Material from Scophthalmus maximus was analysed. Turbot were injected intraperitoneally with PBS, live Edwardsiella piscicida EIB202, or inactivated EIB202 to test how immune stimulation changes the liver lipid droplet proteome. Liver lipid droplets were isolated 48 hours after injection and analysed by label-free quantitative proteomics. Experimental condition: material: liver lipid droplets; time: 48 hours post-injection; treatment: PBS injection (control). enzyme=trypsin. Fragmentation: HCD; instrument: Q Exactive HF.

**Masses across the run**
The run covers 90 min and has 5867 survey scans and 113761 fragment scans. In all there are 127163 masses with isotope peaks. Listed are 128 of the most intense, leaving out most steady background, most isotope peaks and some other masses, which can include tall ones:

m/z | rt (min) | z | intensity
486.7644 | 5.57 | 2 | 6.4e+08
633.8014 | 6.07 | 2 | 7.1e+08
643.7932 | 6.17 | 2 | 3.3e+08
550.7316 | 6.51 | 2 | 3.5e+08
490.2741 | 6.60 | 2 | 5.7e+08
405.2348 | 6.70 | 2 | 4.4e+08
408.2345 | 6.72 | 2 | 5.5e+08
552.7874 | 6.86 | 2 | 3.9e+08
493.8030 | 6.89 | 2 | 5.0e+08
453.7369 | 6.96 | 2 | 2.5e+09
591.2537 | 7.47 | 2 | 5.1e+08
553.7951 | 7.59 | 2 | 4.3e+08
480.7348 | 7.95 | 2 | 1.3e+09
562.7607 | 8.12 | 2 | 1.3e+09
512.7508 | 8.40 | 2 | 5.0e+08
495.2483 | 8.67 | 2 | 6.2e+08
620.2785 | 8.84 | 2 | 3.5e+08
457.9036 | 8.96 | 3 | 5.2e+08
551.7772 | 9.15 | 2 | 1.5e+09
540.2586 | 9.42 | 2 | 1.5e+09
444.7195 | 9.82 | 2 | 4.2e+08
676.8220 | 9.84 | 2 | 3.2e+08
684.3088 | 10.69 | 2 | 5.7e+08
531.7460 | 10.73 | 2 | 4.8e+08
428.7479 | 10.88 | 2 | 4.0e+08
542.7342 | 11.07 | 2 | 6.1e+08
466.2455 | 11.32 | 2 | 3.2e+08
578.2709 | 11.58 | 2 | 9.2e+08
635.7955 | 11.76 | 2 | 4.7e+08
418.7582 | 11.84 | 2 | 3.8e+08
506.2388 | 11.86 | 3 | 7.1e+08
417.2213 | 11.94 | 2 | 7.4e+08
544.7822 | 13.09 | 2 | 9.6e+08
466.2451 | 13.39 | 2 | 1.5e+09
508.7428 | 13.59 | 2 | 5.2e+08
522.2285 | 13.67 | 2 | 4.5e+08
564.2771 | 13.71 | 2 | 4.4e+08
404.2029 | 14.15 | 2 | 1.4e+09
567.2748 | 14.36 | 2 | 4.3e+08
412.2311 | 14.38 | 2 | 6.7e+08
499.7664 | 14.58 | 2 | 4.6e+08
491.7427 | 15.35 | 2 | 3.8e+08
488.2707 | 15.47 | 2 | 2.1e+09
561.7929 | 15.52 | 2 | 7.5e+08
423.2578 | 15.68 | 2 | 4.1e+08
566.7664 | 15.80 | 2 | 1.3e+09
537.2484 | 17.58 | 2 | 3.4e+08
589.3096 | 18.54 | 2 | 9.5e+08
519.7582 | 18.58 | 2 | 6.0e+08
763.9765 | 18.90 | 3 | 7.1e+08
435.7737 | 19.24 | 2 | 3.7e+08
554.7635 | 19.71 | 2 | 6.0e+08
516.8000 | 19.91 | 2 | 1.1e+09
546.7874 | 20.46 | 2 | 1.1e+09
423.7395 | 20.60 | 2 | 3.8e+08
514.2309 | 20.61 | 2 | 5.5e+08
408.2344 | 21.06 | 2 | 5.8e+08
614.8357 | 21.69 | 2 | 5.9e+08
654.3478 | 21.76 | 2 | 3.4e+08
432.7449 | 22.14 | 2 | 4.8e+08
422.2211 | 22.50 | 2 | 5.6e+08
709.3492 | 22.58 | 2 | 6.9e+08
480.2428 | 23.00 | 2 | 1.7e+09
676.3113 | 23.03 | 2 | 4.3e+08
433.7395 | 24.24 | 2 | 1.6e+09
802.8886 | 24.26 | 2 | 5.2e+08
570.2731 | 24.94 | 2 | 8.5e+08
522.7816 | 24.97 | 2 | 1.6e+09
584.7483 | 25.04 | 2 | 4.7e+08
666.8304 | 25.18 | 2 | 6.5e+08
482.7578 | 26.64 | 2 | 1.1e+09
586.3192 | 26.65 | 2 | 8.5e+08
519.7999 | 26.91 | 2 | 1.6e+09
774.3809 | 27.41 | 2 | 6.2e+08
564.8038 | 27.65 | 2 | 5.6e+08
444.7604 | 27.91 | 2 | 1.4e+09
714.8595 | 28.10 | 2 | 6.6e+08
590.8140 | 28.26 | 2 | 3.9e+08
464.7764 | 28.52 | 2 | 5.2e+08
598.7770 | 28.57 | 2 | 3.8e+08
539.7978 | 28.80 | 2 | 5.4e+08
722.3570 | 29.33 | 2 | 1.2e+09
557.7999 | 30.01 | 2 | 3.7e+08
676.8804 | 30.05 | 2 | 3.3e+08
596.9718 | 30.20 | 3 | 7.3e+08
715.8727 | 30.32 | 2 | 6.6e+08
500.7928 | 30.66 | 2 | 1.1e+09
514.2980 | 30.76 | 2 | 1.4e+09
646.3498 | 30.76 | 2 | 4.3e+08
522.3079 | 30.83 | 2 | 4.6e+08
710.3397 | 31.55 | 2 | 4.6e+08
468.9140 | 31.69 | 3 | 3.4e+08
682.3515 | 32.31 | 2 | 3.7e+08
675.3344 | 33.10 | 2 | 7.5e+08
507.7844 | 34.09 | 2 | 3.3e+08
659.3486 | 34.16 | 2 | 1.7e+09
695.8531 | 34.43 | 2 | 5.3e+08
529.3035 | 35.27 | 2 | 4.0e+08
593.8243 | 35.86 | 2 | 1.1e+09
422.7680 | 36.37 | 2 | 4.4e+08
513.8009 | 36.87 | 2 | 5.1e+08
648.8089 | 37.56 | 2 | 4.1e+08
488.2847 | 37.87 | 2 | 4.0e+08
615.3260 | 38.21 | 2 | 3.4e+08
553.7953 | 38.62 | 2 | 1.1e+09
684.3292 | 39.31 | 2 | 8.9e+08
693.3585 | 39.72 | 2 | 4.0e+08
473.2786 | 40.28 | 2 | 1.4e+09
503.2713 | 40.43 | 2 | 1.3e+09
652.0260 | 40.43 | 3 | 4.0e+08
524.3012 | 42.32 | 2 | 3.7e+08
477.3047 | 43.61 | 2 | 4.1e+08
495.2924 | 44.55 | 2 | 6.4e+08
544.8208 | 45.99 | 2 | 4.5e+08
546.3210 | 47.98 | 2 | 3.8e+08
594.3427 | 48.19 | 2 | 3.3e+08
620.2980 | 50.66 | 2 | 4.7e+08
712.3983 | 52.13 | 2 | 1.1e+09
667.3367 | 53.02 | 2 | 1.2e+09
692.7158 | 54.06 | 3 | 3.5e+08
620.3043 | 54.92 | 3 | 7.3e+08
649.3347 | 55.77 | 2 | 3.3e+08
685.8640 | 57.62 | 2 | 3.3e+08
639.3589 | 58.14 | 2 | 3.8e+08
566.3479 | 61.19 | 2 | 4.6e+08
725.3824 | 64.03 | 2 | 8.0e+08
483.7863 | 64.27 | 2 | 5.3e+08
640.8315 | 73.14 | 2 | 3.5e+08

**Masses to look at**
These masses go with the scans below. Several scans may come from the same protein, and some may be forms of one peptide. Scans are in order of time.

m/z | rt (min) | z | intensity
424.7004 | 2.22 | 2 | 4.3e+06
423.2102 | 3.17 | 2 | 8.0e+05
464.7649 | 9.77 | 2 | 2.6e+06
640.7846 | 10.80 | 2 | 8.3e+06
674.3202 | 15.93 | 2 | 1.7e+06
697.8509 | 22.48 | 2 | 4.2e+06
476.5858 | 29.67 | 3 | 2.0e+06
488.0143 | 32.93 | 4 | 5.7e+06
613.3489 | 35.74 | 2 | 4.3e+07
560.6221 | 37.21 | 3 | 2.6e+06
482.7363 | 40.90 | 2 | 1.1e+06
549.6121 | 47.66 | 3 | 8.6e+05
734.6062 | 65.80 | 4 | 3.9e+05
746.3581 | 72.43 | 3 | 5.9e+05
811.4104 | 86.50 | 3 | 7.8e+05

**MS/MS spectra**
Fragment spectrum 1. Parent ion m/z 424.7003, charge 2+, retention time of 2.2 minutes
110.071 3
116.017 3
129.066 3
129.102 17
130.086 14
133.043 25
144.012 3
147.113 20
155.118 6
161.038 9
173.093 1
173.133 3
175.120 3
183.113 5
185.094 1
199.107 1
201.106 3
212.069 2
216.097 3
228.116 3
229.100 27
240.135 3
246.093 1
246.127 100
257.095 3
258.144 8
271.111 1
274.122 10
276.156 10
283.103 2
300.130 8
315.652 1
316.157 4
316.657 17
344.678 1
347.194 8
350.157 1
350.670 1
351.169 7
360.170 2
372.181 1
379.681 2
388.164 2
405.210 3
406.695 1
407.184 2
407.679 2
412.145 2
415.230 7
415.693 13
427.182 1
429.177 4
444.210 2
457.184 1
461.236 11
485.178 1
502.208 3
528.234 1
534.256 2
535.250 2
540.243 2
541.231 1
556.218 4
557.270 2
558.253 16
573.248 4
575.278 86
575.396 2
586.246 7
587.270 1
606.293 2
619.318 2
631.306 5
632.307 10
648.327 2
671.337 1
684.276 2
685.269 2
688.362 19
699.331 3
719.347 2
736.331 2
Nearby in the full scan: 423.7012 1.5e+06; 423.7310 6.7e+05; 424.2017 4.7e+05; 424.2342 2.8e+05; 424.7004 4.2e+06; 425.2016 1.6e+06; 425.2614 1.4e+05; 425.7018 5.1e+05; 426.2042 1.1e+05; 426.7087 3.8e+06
Peak assignments: y(1) = 147.113 | y(2) = 276.156 | y(3) = 347.194 | y(4) = 461.236 | y(5) = 575.278 | y(6) = 688.362 | b(2) = 274.122 | b(3) = 388.164 | b(4) = 502.208 | b(5) = 573.248 | y(1)-H2O = 129.102 | y(1)-NH3 = 130.086 | y(2)-H2O = 258.144 | y(4)-NH3 = 444.210 | y(5)-H2O = 557.270 | y(5)-NH3 = 558.253 | y(6)-NH3 = 671.337 | b(4)-NH3 = 485.178 | b(5)-NH3 = 556.218 | b(6)-H2O = 684.276 | b(6)-NH3 = 685.269 | a(1) = 133.043 | a(2) = 246.127 | a(3) = 360.170 | parent-H2O^2 = 415.693 | internal NNA = 300.130
Candidates:
  C(cam)INNAEK (99%)
Protein: Small ribosomal subunit protein uS8 (rps15a, A0A8D3DSH2)

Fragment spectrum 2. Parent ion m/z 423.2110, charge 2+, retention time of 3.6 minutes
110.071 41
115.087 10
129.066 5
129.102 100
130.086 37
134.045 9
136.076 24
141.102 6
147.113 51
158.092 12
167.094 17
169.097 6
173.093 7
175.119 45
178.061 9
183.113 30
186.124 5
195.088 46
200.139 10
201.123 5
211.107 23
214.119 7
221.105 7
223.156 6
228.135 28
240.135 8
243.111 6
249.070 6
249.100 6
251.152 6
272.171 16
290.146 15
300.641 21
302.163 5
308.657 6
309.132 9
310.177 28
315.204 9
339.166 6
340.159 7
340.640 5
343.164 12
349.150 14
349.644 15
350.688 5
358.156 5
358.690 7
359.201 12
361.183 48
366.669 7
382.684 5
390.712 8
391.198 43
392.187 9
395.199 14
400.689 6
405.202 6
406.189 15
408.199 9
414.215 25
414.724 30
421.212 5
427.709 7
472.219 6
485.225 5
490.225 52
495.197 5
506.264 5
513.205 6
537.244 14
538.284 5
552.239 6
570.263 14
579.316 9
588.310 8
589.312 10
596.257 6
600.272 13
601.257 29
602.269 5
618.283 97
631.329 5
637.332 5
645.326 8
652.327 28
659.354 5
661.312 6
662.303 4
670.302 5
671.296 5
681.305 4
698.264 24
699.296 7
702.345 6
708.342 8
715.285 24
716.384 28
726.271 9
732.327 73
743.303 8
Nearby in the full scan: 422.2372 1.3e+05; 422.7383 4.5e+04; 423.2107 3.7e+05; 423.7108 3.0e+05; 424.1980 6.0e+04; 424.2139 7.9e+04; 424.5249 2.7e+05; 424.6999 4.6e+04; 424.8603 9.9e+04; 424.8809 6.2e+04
Peak assignments: y(1) = 175.119 | y(2) = 290.146 | y(3) = 361.183 | y(4) = 490.225 | y(5) = 618.283 | y(6) = 732.327 | y(6)^2 = 366.669 | b(2) = 228.135 | b(6) = 671.296 | y(1)-NH3 = 158.092 | y(4)-H2O = 472.219 | y(5)-H2O = 600.272 | y(5)-NH3 = 601.257 | y(5)-H2O^2 = 300.641 | y(6)-NH3^2 = 358.156 | b(2)-NH3 = 211.107 | b(3)-NH3 = 339.166 | a(2) = 200.139
Candidates:
  LNQEADR (99%)
Protein: Putative spectrin beta chain non-erythrocytic 5 (SMAX5B_010533, A0A2U9CH76)

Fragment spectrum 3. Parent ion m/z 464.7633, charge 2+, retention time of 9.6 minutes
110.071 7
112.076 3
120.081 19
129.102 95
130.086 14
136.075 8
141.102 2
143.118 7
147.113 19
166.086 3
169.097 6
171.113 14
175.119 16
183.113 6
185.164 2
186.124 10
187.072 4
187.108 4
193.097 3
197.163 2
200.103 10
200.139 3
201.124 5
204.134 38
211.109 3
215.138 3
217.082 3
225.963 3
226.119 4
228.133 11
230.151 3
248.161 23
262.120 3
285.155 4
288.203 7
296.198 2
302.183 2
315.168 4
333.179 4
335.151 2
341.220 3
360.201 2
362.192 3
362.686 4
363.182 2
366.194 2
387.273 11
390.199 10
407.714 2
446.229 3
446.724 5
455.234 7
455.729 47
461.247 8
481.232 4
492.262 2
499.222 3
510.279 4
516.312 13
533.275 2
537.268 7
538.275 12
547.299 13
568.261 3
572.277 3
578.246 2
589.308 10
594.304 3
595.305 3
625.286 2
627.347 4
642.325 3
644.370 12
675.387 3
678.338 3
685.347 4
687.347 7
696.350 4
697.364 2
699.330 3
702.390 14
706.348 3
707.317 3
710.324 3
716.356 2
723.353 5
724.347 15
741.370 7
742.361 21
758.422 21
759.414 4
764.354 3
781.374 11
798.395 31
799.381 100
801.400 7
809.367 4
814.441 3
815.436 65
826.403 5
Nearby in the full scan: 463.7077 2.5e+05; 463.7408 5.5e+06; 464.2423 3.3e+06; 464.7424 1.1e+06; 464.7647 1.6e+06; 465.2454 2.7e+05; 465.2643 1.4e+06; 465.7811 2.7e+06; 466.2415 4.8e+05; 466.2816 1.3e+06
Peak assignments: y(1) = 175.119 | y(2) = 288.203 | y(3) = 387.273 | y(4) = 516.312 | y(5) = 644.370 | y(6) = 758.422 | y(7) = 815.436 | b(2) = 171.113 | b(3) = 285.155 | y(5)-NH3 = 627.347 | a(2) = 143.118
Candidates:
  IGNQEVIR (99%)
Protein: peptidylprolyl isomerase (fkbp1aa, A0A8D3CVG3)
Probably co-isolated: KGGFFGEGK, 2+, precursor 463.74. Ions: y(1) = 147.113 | b(2) = 186.124 | y(2) = 204.134 | y(3) = 333.179 | y(4) = 390.199 | y(5) = 537.268 | b(6) = 594.304

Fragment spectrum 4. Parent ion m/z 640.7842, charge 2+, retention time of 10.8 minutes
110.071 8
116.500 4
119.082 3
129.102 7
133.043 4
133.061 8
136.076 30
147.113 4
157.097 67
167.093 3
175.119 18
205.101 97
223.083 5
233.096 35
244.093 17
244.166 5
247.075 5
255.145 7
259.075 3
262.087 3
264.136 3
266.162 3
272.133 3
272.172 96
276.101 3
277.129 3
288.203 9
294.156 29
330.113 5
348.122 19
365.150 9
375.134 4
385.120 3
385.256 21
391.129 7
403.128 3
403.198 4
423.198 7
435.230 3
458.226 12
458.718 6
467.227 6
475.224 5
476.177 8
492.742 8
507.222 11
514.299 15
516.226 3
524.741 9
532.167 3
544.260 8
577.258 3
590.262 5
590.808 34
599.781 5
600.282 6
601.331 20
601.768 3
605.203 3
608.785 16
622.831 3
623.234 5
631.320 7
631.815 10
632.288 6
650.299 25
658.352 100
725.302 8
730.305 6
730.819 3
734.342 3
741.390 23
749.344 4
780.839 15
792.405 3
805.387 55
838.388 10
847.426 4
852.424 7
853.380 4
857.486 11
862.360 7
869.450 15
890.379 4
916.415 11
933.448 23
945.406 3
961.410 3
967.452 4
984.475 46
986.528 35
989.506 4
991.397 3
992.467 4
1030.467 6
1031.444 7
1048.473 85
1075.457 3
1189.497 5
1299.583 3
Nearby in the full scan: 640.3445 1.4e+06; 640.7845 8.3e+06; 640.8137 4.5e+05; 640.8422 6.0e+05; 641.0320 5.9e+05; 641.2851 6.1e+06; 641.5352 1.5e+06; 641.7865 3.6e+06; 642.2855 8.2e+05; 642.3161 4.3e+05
Peak assignments: y(1) = 175.119 | y(2) = 272.172 | y(3) = 385.256 | y(4) = 514.299 | y(5) = 601.331 | y(6) = 658.352 | y(7) = 805.387 | y(7)^2 = 403.198 | y(8) = 933.448 | y(8)^2 = 467.227 | y(9) = 1048.473 | y(9)^2 = 524.741 | y(10)^2 = 590.262 | b(2) = 233.096 | b(3) = 348.122 | b(4) = 476.177 | y(2)-NH3 = 255.145 | y(7)-CH4SO = 741.390 | y(8)-CH4SO = 869.450 | y(8)-NH3 = 916.415 | y(8)-CH4SO^2 = 435.230 | y(8)-H2O^2 = 458.226 | y(8)-NH3^2 = 458.718 | y(9)-CH4SO = 984.475 | y(9)-H2O = 1030.467 | y(9)-NH3 = 1031.444 | y(9)-CH4SO^2 = 492.742 | y(9)-NH3^2 = 516.226 | b(3)-H2O = 330.113 | b(5)-H2O = 605.203 | a(2) = 205.101 | parent-CH4SO^2 = 608.785 | internal DQ = 244.093 | internal MD = 247.075 | internal QM(ox) = 276.101 | internal MDQ = 375.134 | internal DQM(ox) = 391.129
Candidates:
  TMDQM(ox)GSEIPR (99%)
Protein: Amine oxidase (mao, A0A8D3E068)

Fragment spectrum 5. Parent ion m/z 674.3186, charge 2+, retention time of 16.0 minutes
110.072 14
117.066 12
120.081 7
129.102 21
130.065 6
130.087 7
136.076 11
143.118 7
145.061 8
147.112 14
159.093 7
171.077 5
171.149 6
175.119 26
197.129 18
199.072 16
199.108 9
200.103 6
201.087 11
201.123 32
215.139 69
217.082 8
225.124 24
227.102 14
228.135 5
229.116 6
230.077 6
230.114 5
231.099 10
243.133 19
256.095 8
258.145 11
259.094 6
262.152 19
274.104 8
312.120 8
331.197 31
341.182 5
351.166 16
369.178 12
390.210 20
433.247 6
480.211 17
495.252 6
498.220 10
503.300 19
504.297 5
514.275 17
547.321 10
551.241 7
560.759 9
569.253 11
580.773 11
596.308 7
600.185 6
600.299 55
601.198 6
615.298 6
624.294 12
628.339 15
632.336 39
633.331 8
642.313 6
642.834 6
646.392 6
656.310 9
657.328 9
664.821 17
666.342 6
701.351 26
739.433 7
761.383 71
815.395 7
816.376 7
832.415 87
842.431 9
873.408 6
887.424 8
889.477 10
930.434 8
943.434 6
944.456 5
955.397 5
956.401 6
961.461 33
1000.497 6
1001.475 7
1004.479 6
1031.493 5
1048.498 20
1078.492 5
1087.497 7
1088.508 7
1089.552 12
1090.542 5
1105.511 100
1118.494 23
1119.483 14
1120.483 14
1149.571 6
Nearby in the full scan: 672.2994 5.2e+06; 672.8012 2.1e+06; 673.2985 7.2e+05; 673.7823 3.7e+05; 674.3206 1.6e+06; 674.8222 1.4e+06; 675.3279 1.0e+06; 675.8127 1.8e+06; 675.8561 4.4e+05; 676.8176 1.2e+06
Peak assignments: y(1) = 175.119 | y(2) = 262.152 | y(3) = 390.210 | y(4) = 503.300 | y(5) = 632.336 | y(6) = 761.383 | y(7) = 832.415 | y(8) = 961.461 | y(9) = 1048.498 | y(10) = 1105.511 | b(2) = 243.133 | y(7)-NH3 = 815.395 | y(8)-H2O = 943.434 | y(10)-H2O = 1087.497 | b(2)-H2O = 225.124 | b(4)-H2O = 369.178 | b(5)-H2O = 498.220 | b(6)-H2O = 569.253 | a(2) = 215.139 | internal GS-CO = 117.066 | internal GS = 145.061 | internal SE-H2O = 199.072 | internal EA = 201.087 | internal SE = 217.082 | internal GSE-H2O = 256.095 | internal LGS = 258.145 | internal GSE = 274.104 | y(10)-H2O+i = 1088.508
Candidates:
  ELGSEAEELQSR (90%)
Protein: Putative protogenin isoform 2 (SMAX5B_012351, A0A2U9BCC5)
Probably co-isolated: EEAEQDVTTLGR, 2+, precursor 674.32. Ions: b(2) = 259.094 | y(5) = 547.321 | y(6) = 646.392 | y(8) = 889.477 | y(10) = 1089.552

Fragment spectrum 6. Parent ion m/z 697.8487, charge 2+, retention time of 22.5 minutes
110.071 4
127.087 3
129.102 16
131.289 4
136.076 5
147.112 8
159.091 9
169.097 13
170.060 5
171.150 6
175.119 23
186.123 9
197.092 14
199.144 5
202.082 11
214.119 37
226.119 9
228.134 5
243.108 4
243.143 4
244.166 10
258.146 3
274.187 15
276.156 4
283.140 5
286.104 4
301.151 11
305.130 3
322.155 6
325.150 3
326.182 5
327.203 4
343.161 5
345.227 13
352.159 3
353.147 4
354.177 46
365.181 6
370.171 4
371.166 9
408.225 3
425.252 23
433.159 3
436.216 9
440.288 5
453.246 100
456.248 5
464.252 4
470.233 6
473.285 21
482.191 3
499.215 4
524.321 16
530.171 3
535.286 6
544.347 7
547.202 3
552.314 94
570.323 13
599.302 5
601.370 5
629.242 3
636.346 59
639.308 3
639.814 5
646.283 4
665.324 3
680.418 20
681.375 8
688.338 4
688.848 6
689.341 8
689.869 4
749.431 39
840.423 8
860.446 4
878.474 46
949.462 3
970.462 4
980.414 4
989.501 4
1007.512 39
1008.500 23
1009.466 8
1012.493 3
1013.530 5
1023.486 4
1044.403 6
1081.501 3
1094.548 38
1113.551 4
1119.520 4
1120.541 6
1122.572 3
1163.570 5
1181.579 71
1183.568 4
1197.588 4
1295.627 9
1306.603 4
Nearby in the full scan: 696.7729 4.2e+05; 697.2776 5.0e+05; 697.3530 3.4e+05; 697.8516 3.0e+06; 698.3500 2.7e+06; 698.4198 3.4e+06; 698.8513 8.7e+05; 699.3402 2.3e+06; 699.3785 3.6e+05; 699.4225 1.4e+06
Peak assignments: y(1) = 175.119 | y(2) = 274.187 | y(3) = 345.227 | y(4) = 473.285 | y(5) = 636.346 | y(6) = 749.431 | y(7) = 878.474 | y(8) = 1007.512 | y(9) = 1094.548 | y(10) = 1181.579 | y(11) = 1295.627 | b(2) = 214.119 | b(3) = 301.151 | y(8)-H2O = 989.501 | y(10)-H2O = 1163.570 | y(11)-H2O^2 = 639.308 | b(2)-NH3 = 197.092 | b(3)-H2O = 283.140 | b(4)-H2O = 370.171 | b(5)-H2O = 499.215 | b(6)-NH3 = 629.242 | a(2) = 186.123 | parent-H2O^2 = 688.848 | parent-NH3^2 = 689.341 | internal NS = 202.082 | internal SSEE = 433.159 | imm Y = 136.076 | y(11)-H2O^2+i = 639.814
Candidates:
  VNSSEEIYQAVR (99%)
Protein: Serine protease HTRA2, mitochondrial (LOC118286011, A0A2U9CJW9)

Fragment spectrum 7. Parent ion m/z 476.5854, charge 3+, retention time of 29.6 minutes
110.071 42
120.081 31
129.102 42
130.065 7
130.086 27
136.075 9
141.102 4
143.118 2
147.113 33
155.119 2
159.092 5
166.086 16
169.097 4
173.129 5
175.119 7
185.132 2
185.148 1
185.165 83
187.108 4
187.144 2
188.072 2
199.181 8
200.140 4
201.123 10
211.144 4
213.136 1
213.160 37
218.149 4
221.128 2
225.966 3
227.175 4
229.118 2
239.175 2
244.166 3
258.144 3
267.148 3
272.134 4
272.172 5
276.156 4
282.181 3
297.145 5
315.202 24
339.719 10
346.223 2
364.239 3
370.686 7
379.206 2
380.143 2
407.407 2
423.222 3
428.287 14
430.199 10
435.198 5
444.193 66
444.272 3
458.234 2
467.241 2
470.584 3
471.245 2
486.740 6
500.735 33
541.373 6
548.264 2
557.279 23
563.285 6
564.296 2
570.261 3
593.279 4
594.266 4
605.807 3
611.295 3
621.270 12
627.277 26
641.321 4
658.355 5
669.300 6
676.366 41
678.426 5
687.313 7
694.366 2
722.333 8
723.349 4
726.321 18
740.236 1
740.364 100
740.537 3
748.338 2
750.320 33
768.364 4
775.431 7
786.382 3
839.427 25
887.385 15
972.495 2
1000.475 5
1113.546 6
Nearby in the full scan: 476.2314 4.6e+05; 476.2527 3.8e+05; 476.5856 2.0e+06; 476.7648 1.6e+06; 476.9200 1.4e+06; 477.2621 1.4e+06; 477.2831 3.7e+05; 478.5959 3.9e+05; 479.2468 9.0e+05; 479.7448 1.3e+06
Peak assignments: no assignments
Candidates: not identified

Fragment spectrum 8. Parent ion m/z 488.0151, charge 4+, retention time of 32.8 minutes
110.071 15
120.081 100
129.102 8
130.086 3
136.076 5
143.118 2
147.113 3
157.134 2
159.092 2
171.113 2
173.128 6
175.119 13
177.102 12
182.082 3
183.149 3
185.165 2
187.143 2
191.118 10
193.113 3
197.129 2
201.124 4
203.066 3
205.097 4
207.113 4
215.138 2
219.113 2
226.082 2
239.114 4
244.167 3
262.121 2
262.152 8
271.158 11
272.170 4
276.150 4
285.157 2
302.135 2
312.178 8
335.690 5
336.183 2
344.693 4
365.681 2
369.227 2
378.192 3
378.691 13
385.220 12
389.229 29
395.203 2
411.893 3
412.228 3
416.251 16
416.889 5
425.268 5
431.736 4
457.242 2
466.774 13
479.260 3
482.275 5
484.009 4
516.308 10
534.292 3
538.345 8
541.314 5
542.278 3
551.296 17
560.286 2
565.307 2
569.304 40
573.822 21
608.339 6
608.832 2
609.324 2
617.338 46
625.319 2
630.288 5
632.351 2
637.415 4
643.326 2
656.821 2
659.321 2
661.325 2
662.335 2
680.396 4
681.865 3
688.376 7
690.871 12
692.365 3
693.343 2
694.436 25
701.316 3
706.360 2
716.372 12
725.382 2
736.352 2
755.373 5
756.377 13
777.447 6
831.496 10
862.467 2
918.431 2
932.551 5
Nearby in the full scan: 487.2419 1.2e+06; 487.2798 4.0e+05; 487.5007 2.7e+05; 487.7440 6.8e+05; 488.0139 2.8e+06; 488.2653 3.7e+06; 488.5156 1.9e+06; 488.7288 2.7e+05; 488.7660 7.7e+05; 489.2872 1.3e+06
Peak assignments: y(1) = 175.119 | y(2) = 312.178 | y(4) = 538.345 | y(5) = 637.415 | y(6) = 694.436 | y(7) = 831.496 | y(7)^2 = 416.251 | y(8) = 932.551 | y(8)^2 = 466.774 | y(9)^2 = 516.308 | y(10)^2 = 573.822 | y(11)^2 = 617.338 | y(11)^3 = 411.893 | y(12)^2 = 690.871 | b(3) = 385.220 | b(3)^2 = 193.113 | b(4) = 482.275 | b(5) = 569.304 | b(5)^2 = 285.157 | b(6) = 716.372 | b(8) = 918.431 | b(12)^2 = 656.821 | y(10)-NH3^2 = 565.307 | y(11)-H2O^2 = 608.339 | y(11)-NH3^2 = 608.832 | y(12)-H2O^2 = 681.865 | y(13)-H2O^2 = 725.382 | b(5)-H2O = 551.296 | b(5)-H2O^2 = 276.150 | a(6) = 688.376 | internal VT-CO = 173.128 | internal VT = 201.124 | internal SD = 203.066 | internal TH = 239.114 | internal SDV = 302.135 | internal VTHG = 395.203 | imm H = 110.071 | imm F = 120.081 | y(11)^3+i = 412.228
Candidates:
  LRDPSFSDVTHGVLIHR (99%)
Protein: Serine protease HTRA2, mitochondrial (LOC118286011, A0A2U9CJW9)

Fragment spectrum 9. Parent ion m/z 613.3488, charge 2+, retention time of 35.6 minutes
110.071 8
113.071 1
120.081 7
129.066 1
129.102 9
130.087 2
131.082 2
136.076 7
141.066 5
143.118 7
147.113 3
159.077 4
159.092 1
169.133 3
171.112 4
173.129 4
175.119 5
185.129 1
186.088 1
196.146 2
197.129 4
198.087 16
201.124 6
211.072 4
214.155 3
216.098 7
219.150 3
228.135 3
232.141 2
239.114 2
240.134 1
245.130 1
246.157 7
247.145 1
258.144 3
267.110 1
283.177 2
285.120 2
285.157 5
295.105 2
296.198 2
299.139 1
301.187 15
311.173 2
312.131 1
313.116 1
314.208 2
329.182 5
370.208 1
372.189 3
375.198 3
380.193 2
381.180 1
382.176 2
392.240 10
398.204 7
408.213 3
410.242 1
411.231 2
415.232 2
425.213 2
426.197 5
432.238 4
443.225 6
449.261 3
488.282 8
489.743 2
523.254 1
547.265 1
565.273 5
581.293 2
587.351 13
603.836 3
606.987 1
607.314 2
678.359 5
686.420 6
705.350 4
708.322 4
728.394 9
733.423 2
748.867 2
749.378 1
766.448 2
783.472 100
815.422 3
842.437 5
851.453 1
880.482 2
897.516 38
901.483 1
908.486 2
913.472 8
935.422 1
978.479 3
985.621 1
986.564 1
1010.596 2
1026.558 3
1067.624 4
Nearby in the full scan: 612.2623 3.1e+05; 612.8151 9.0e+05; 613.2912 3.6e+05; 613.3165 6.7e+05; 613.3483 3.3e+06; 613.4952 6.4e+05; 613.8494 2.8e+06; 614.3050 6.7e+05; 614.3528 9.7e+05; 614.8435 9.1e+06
Peak assignments: y(1) = 175.119 | y(2) = 246.157 | y(3) = 375.198 | y(4) = 488.282 | y(5) = 587.351 | y(6) = 686.420 | y(7) = 783.472 | y(7)^2 = 392.240 | y(8) = 897.516 | y(8)^2 = 449.261 | y(9) = 1010.596 | y(10) = 1067.624 | b(2) = 159.077 | b(3) = 216.098 | b(4) = 329.182 | b(5) = 443.225 | y(7)-NH3 = 766.448 | y(8)-NH3 = 880.482 | b(2)-H2O = 141.066 | b(3)-H2O = 198.087 | b(4)-H2O = 311.173 | b(5)-H2O = 425.213 | b(5)-NH3 = 426.197 | b(6)-NH3 = 523.254 | a(2) = 131.082 | a(4) = 301.187 | a(5) = 415.232 | internal GL-CO = 143.118 | internal PV-CO = 169.133 | internal GL = 171.112 | internal PV = 197.129 | internal LN = 228.135 | internal SGL-H2O = 240.134 | internal SGL = 258.144 | internal GLN = 285.157 | internal PVV = 296.198 | internal SGLN = 372.189 | internal NPVV = 410.242
Candidates:
  ASGLNPVVLEAR (99%)
Protein: Amine oxidase (mao, A0A8D3E068)

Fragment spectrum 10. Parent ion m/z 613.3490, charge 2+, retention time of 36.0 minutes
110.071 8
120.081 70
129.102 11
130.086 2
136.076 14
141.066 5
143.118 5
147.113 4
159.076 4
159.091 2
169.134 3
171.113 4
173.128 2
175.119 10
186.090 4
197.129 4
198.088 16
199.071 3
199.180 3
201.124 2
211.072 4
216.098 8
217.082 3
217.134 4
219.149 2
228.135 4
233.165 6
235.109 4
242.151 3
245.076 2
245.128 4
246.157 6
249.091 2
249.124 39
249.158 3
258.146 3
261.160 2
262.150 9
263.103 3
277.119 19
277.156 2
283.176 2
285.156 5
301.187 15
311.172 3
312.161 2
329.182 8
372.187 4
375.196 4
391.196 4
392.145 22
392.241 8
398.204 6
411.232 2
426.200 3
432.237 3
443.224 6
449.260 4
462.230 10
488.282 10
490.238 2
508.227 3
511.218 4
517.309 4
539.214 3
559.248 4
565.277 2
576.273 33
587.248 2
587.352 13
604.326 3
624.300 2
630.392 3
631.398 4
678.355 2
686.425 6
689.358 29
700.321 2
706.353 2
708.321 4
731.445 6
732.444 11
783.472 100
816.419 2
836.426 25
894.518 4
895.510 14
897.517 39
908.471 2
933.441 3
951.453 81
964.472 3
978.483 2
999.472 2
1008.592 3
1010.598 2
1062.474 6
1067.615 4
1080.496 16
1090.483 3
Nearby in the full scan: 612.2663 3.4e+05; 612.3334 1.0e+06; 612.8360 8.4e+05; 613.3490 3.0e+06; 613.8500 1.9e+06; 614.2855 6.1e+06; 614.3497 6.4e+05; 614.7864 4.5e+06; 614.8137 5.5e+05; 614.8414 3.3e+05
The same precursor as scan 9 and at about the same time. Shared peaks include that scan's y(5), y(6), y(7), y(7)^2, y(8), y(8)^2, y(9) and y(10).
Peak assignments: y(1) = 175.119 | y(2) = 246.157 | y(3) = 375.196 | y(4) = 488.282 | y(5) = 587.352 | y(6) = 686.425 | y(7) = 783.472 | y(7)^2 = 392.241 | y(8) = 897.517 | y(8)^2 = 449.260 | y(9) = 1010.598 | y(10) = 1067.615 | b(2) = 159.076 | b(3) = 216.098 | b(4) = 329.182 | b(5) = 443.224 | b(2)-H2O = 141.066 | b(3)-H2O = 198.088 | b(4)-H2O = 311.172 | b(5)-NH3 = 426.200 | a(4) = 301.187 | internal SGL = 258.146 | internal GLN = 285.156 | internal SGLN = 372.187
Candidates:
  ASGLNPVVLEAR (99%)
Protein: Amine oxidase (mao, A0A8D3E068)
Probably co-isolated: FEDFLNAESR, 2+, precursor 614.28. Ions: y(2) = 262.150 | b(2) = 277.119 | y(3) = 391.196 | b(3) = 392.145 | y(4) = 462.230 | b(4) = 539.214 | y(5) = 576.273 | y(6) = 689.358 | y(7) = 836.426 | y(8) = 951.453 | y(9) = 1080.496

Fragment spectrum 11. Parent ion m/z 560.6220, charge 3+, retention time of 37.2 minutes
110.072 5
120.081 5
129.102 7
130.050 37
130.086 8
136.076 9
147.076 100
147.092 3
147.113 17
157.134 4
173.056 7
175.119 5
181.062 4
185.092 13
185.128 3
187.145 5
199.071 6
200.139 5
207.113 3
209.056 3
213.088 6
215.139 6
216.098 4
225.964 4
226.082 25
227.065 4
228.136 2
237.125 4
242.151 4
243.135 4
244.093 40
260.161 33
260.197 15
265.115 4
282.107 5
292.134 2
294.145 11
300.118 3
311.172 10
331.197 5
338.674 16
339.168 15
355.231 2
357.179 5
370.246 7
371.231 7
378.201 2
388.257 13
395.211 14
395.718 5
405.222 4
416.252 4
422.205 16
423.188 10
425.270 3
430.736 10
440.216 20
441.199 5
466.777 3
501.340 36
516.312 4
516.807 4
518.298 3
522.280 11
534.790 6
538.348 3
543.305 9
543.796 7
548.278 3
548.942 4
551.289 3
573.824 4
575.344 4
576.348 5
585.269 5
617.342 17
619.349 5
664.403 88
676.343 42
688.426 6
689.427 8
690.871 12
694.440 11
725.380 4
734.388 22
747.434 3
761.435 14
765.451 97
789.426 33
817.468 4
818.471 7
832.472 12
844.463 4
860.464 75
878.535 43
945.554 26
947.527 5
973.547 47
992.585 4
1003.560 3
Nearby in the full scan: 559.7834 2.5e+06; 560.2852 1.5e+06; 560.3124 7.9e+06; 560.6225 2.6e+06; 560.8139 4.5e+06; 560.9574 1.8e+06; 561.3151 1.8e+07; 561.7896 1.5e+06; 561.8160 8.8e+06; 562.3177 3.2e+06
Compared with scan 8, the neutral mass is about 269.19 Da lighter. Recurring here: scan 8's y(4), y(6), y(7)^2, y(8)^2, y(9)^2, y(10)^2, y(11)^2 and y(12)^2. Shifted by that mass: that scan's b(4) to 213.088 (b(2) here), b(5) to 300.118 (b(3) here).
Peak assignments: y(1) = 175.119 | y(3) = 425.270 | y(4) = 538.348 | y(6) = 694.440 | y(7)^2 = 416.252 | y(8)^2 = 466.777 | y(9)^2 = 516.312 | y(10)^2 = 573.824 | y(11)^2 = 617.342 | y(12)^2 = 690.871 | y(13)^2 = 734.388 | y(14)^3 = 522.280 | b(2) = 213.088 | b(3) = 300.118 | y(13)-H2O^2 = 725.380 | b(3)-H2O = 282.107 | a(2) = 185.092 | imm H = 110.072 | imm F = 120.081
Candidates:
  DPSFSDVTHGVLIHR (90%)
Protein: Serine protease HTRA2, mitochondrial (LOC118286011, A0A2U9CJW9)
Probably co-isolated: ENLTYLQLK, 2+, precursor 561.31. Ions: y(1) = 147.113 | b(2) = 244.093 | y(2) = 260.197 | b(3) = 357.179 | y(3) = 388.257 | y(4) = 501.340 | y(5) = 664.403 | y(6) = 765.451 | y(7) = 878.535 | y(8) = 992.585

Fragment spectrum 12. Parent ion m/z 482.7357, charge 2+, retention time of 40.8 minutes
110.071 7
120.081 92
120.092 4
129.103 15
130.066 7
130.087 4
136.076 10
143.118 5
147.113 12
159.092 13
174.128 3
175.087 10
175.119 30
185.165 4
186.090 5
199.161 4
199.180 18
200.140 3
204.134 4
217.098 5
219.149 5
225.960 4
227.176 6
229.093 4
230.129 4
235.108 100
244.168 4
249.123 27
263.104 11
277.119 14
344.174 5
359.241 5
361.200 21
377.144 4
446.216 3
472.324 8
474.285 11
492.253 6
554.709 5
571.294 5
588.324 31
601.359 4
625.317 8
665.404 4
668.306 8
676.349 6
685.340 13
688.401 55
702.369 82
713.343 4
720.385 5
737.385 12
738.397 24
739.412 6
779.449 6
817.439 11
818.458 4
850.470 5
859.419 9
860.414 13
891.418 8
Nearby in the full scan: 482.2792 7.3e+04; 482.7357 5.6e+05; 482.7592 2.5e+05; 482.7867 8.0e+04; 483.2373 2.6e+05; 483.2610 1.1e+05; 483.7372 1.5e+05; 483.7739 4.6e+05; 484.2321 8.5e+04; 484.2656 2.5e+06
Peak assignments: y(1) = 175.119 | y(2) = 361.200 | y(3) = 474.285 | y(4) = 588.324 | y(5) = 702.369 | b(2) = 263.104 | b(3) = 377.144 | y(2)-NH3 = 344.174 | y(4)-NH3 = 571.294 | y(5)-NH3 = 685.340 | a(2) = 235.108 | internal NN = 229.093 | imm F = 120.081 | imm W = 159.092
Candidates:
  DFNNLWR (98%)
Protein: Amine oxidase (mao, A0A8D3E068)

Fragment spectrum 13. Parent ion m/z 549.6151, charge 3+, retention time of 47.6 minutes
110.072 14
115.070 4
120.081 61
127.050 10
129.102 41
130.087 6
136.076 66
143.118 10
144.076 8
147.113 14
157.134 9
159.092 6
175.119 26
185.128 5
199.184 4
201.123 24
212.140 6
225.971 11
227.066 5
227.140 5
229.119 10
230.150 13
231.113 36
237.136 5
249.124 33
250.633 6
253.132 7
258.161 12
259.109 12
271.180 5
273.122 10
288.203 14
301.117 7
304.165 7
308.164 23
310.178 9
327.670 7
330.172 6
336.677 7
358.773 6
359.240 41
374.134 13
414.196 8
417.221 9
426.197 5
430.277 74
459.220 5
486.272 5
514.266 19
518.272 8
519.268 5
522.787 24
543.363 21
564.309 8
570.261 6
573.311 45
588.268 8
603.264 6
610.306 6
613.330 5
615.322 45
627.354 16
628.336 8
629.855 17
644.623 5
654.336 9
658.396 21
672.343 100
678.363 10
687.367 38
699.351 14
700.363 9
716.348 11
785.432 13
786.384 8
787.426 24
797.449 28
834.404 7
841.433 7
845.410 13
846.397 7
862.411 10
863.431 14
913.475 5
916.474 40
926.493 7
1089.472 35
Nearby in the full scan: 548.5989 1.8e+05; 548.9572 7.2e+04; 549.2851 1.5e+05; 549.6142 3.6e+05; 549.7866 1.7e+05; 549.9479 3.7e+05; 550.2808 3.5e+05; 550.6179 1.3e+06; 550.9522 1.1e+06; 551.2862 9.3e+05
Peak assignments: y(1) = 175.119 | y(3) = 417.221 | y(4) = 518.272 | y(5) = 615.322 | y(5)^2 = 308.164 | y(6) = 672.343 | y(6)^2 = 336.677 | y(7) = 785.432 | b(4) = 514.266 | b(7) = 699.351 | b(8) = 862.411 | y(4)-H2O^2 = 250.633 | y(6)-H2O = 654.336 | y(6)-H2O^2 = 327.670 | a(2) = 258.161 | a(4) = 486.272 | imm Y = 136.076 | imm W = 159.092
Candidates:
  WVDLGGAYIGPTQNR (99%)
Protein: Amine oxidase (mao, A0A8D3E068)

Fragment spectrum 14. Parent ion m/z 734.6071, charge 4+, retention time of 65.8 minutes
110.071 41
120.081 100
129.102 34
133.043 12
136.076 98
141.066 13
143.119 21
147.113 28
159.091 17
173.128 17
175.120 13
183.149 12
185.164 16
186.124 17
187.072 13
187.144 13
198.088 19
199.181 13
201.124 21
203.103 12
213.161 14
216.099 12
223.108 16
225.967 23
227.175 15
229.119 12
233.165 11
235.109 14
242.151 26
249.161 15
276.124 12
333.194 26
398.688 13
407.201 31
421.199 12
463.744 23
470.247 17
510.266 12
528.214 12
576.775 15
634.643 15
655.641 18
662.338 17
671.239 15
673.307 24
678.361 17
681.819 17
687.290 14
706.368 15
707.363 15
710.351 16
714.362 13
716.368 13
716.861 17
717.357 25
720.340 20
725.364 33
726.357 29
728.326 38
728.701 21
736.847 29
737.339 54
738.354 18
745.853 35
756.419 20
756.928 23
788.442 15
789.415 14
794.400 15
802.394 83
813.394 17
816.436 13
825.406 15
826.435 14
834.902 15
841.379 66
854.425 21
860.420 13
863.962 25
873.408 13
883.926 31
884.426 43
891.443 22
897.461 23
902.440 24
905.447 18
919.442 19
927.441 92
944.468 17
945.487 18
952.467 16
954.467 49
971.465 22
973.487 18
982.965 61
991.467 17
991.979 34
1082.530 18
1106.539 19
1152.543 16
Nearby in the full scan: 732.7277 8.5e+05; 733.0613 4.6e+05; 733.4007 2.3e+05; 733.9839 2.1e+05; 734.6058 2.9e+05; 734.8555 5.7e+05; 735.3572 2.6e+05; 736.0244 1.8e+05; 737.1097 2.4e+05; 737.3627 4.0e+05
Peak assignments: y(1) = 147.113 | y(2) = 333.194 | y(3) = 470.247 | y(6) = 891.443 | y(10)^2 = 681.819 | y(11)^2 = 745.853 | y(12)^2 = 802.394 | y(13)^2 = 883.926 | y(14)^2 = 927.441 | y(15)^2 = 991.467 | b(2) = 187.072 | b(7) = 841.379 | b(7)^2 = 421.199 | b(8) = 954.467 | b(9) = 1082.530 | y(1)-H2O = 129.102 | y(5)-NH3 = 737.339 | y(10)-NH3^2 = 673.307 | y(11)-H2O^2 = 736.847 | y(15)-NH3^2 = 982.965 | b(10)-NH3 = 1152.543 | b(10)-NH3^2 = 576.775 | b(12)-H2O^2 = 714.362 | a(7) = 813.394 | internal QS-H2O = 198.088 | internal LL-CO = 199.181 | internal EV-CO = 201.124 | internal QS = 216.099 | internal LL = 227.175 | internal EV = 229.119 | internal QL = 242.151 | imm H = 110.071 | imm F = 120.081 | imm Y = 136.076 | imm W = 159.091 | y(13)^2+i = 884.426
Candidates:
  ADEFHQLLQSYLQQEVDHFHHWK (99%)
Protein: Putative protogenin isoform 2 (SMAX5B_012351, A0A2U9BCC5)

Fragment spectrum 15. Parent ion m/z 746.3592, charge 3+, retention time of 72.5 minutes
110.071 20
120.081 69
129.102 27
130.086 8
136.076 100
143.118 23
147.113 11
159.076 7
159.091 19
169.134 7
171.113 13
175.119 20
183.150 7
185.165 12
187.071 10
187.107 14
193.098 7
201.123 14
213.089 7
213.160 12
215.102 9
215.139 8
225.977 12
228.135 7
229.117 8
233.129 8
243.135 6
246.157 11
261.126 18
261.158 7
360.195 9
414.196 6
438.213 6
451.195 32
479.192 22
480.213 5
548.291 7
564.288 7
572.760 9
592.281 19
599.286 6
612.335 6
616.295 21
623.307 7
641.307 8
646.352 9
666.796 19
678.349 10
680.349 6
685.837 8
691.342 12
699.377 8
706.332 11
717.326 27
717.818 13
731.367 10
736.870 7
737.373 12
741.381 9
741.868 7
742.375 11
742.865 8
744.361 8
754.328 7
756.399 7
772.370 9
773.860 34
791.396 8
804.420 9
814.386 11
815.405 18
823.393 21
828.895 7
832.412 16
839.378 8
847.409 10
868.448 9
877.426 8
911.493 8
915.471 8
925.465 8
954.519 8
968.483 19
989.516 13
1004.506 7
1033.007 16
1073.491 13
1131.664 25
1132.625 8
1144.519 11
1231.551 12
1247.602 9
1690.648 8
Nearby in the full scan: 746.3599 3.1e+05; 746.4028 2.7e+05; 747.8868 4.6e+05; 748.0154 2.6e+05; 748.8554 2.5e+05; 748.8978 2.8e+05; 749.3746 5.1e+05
Peak assignments: y(1) = 175.119 | y(2) = 246.157 | y(5) = 641.307 | y(10) = 1144.519 | y(10)^2 = 572.760 | y(11) = 1231.551 | y(12)^2 = 666.796 | y(13)^2 = 717.326 | y(14)^2 = 773.860 | y(15)^2 = 823.393 | b(4) = 479.192 | b(5) = 592.281 | b(6) = 691.342 | b(7) = 804.420 | y(14)-CH4SO^2 = 741.868 | y(15)-CH4SO^2 = 791.396 | y(15)-H2O^2 = 814.386 | b(9)-NH3 = 989.516 | a(4) = 451.195 | imm H = 110.071 | imm F = 120.081 | imm Y = 136.076 | y(14)-CH4SO^2+i = 742.375
Candidates:
  (pyro)-QFGYIVLTTSAGIM(ox)DHEEAR (99%)
Protein: Small ribosomal subunit protein uS8 (rps15a, A0A8D3DSH2)

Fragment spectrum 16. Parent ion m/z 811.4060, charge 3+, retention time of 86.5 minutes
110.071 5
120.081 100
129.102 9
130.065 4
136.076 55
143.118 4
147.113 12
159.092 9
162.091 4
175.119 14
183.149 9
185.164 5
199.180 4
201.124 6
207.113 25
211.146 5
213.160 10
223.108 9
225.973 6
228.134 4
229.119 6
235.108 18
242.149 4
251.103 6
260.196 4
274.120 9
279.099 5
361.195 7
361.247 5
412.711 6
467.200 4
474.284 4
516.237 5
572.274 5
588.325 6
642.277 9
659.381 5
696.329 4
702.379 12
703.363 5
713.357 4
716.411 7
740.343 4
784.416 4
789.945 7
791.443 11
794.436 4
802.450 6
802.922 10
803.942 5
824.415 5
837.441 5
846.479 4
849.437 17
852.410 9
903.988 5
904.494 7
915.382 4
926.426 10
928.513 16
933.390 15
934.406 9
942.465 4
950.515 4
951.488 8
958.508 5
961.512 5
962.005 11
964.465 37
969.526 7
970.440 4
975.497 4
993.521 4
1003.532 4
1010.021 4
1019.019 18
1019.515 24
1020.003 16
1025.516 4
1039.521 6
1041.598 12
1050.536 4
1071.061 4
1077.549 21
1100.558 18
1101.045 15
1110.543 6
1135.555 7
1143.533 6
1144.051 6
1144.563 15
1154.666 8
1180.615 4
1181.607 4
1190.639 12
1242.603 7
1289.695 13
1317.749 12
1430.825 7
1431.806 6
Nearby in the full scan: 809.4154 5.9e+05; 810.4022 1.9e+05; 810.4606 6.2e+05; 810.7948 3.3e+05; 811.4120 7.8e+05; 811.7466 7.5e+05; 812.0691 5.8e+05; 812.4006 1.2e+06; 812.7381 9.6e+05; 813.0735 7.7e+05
Compared with scan 12, the neutral mass is about 1467.74 Da heavier. Shared peaks include scan 12's y(1), y(2), y(3), y(4) and y(5).
Peak assignments: y(1) = 175.119 | y(2) = 361.195 | y(3) = 474.284 | y(4) = 588.325 | y(5) = 702.379 | y(6) = 849.437 | y(7) = 964.465 | y(8) = 1077.549 | y(9) = 1190.639 | y(10) = 1289.695 | y(17)^2 = 1071.061 | b(8) = 933.390 | b(10) = 1143.533 | b(11) = 1242.603 | b(3)-H2O = 274.120 | b(8)-H2O = 915.382 | imm F = 120.081 | imm W = 159.092
Candidates:
  GSFPPM(ox)WNPIVLLDFNNLWR (90%)
Protein: Amine oxidase (mao, A0A8D3E068)
Probably co-isolated: FSYDDDNFLYLLHTISETLK, 3+, precursor 812.06. Ions: y(1) = 147.113 | b(2) = 235.108 | y(2) = 260.196 | y(3) = 361.247 | y(8) = 928.513 | y(9) = 1041.598 | y(11) = 1317.749 | y(12) = 1430.825

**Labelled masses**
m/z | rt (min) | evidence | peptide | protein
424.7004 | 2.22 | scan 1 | C(cam)INNAEK | rps15a
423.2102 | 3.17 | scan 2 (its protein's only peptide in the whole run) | LNQEADR | Putative spectrin beta chain non-erythrocytic 5 (A0A2U9CH76) (rests on one peptide)
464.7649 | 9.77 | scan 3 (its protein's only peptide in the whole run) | IGNQEVIR | fkbp1aa (rests on one peptide)
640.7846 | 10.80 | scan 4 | TMDQM(ox)GSEIPR | mao
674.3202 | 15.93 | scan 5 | ELGSEAEELQSR | Putative protogenin isoform 2 (A0A2U9BCC5)
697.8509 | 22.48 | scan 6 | VNSSEEIYQAVR | Serine protease HTRA2, mitochondrial (A0A2U9CJW9)
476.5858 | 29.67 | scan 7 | unknown | -
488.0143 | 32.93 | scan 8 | LRDPSFSDVTHGVLIHR | Serine protease HTRA2, mitochondrial (A0A2U9CJW9)
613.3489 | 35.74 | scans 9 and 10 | ASGLNPVVLEAR | mao
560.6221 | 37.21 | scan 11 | DPSFSDVTHGVLIHR | Serine protease HTRA2, mitochondrial (A0A2U9CJW9)
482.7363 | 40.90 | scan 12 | DFNNLWR | mao
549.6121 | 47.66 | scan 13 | WVDLGGAYIGPTQNR | mao
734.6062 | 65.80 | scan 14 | ADEFHQLLQSYLQQEVDHFHHWK | Putative protogenin isoform 2 (A0A2U9BCC5)
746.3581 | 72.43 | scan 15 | (pyro)-QFGYIVLTTSAGIM(ox)DHEEAR | rps15a
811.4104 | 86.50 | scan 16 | GSFPPM(ox)WNPIVLLDFNNLWR | mao

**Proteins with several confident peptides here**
- Scans 1 and 15: 2 peptides of Small ribosomal subunit protein uS8 (rps15a, A0A8D3DSH2). These scans cover residues 49-55 and 134-153 of its 166 residues.
- Scans 4, 9, 10, 12, 13 and 16: 5 peptides of Amine oxidase (mao, A0A8D3E068). These scans cover residues 39-50, 67-81 and 115-145 of its 535 residues.
- Scans 5 and 14: 2 peptides of Putative protogenin isoform 2 (SMAX5B_012351, A0A2U9BCC5). These scans cover residues 1666-1677 and 1875-1897 of its 2030 residues.
- Scans 6, 8 and 11: 3 peptides of Serine protease HTRA2, mitochondrial (LOC118286011, A0A2U9CJW9). These scans cover residues 365-381 and 407-418 of its 444 residues.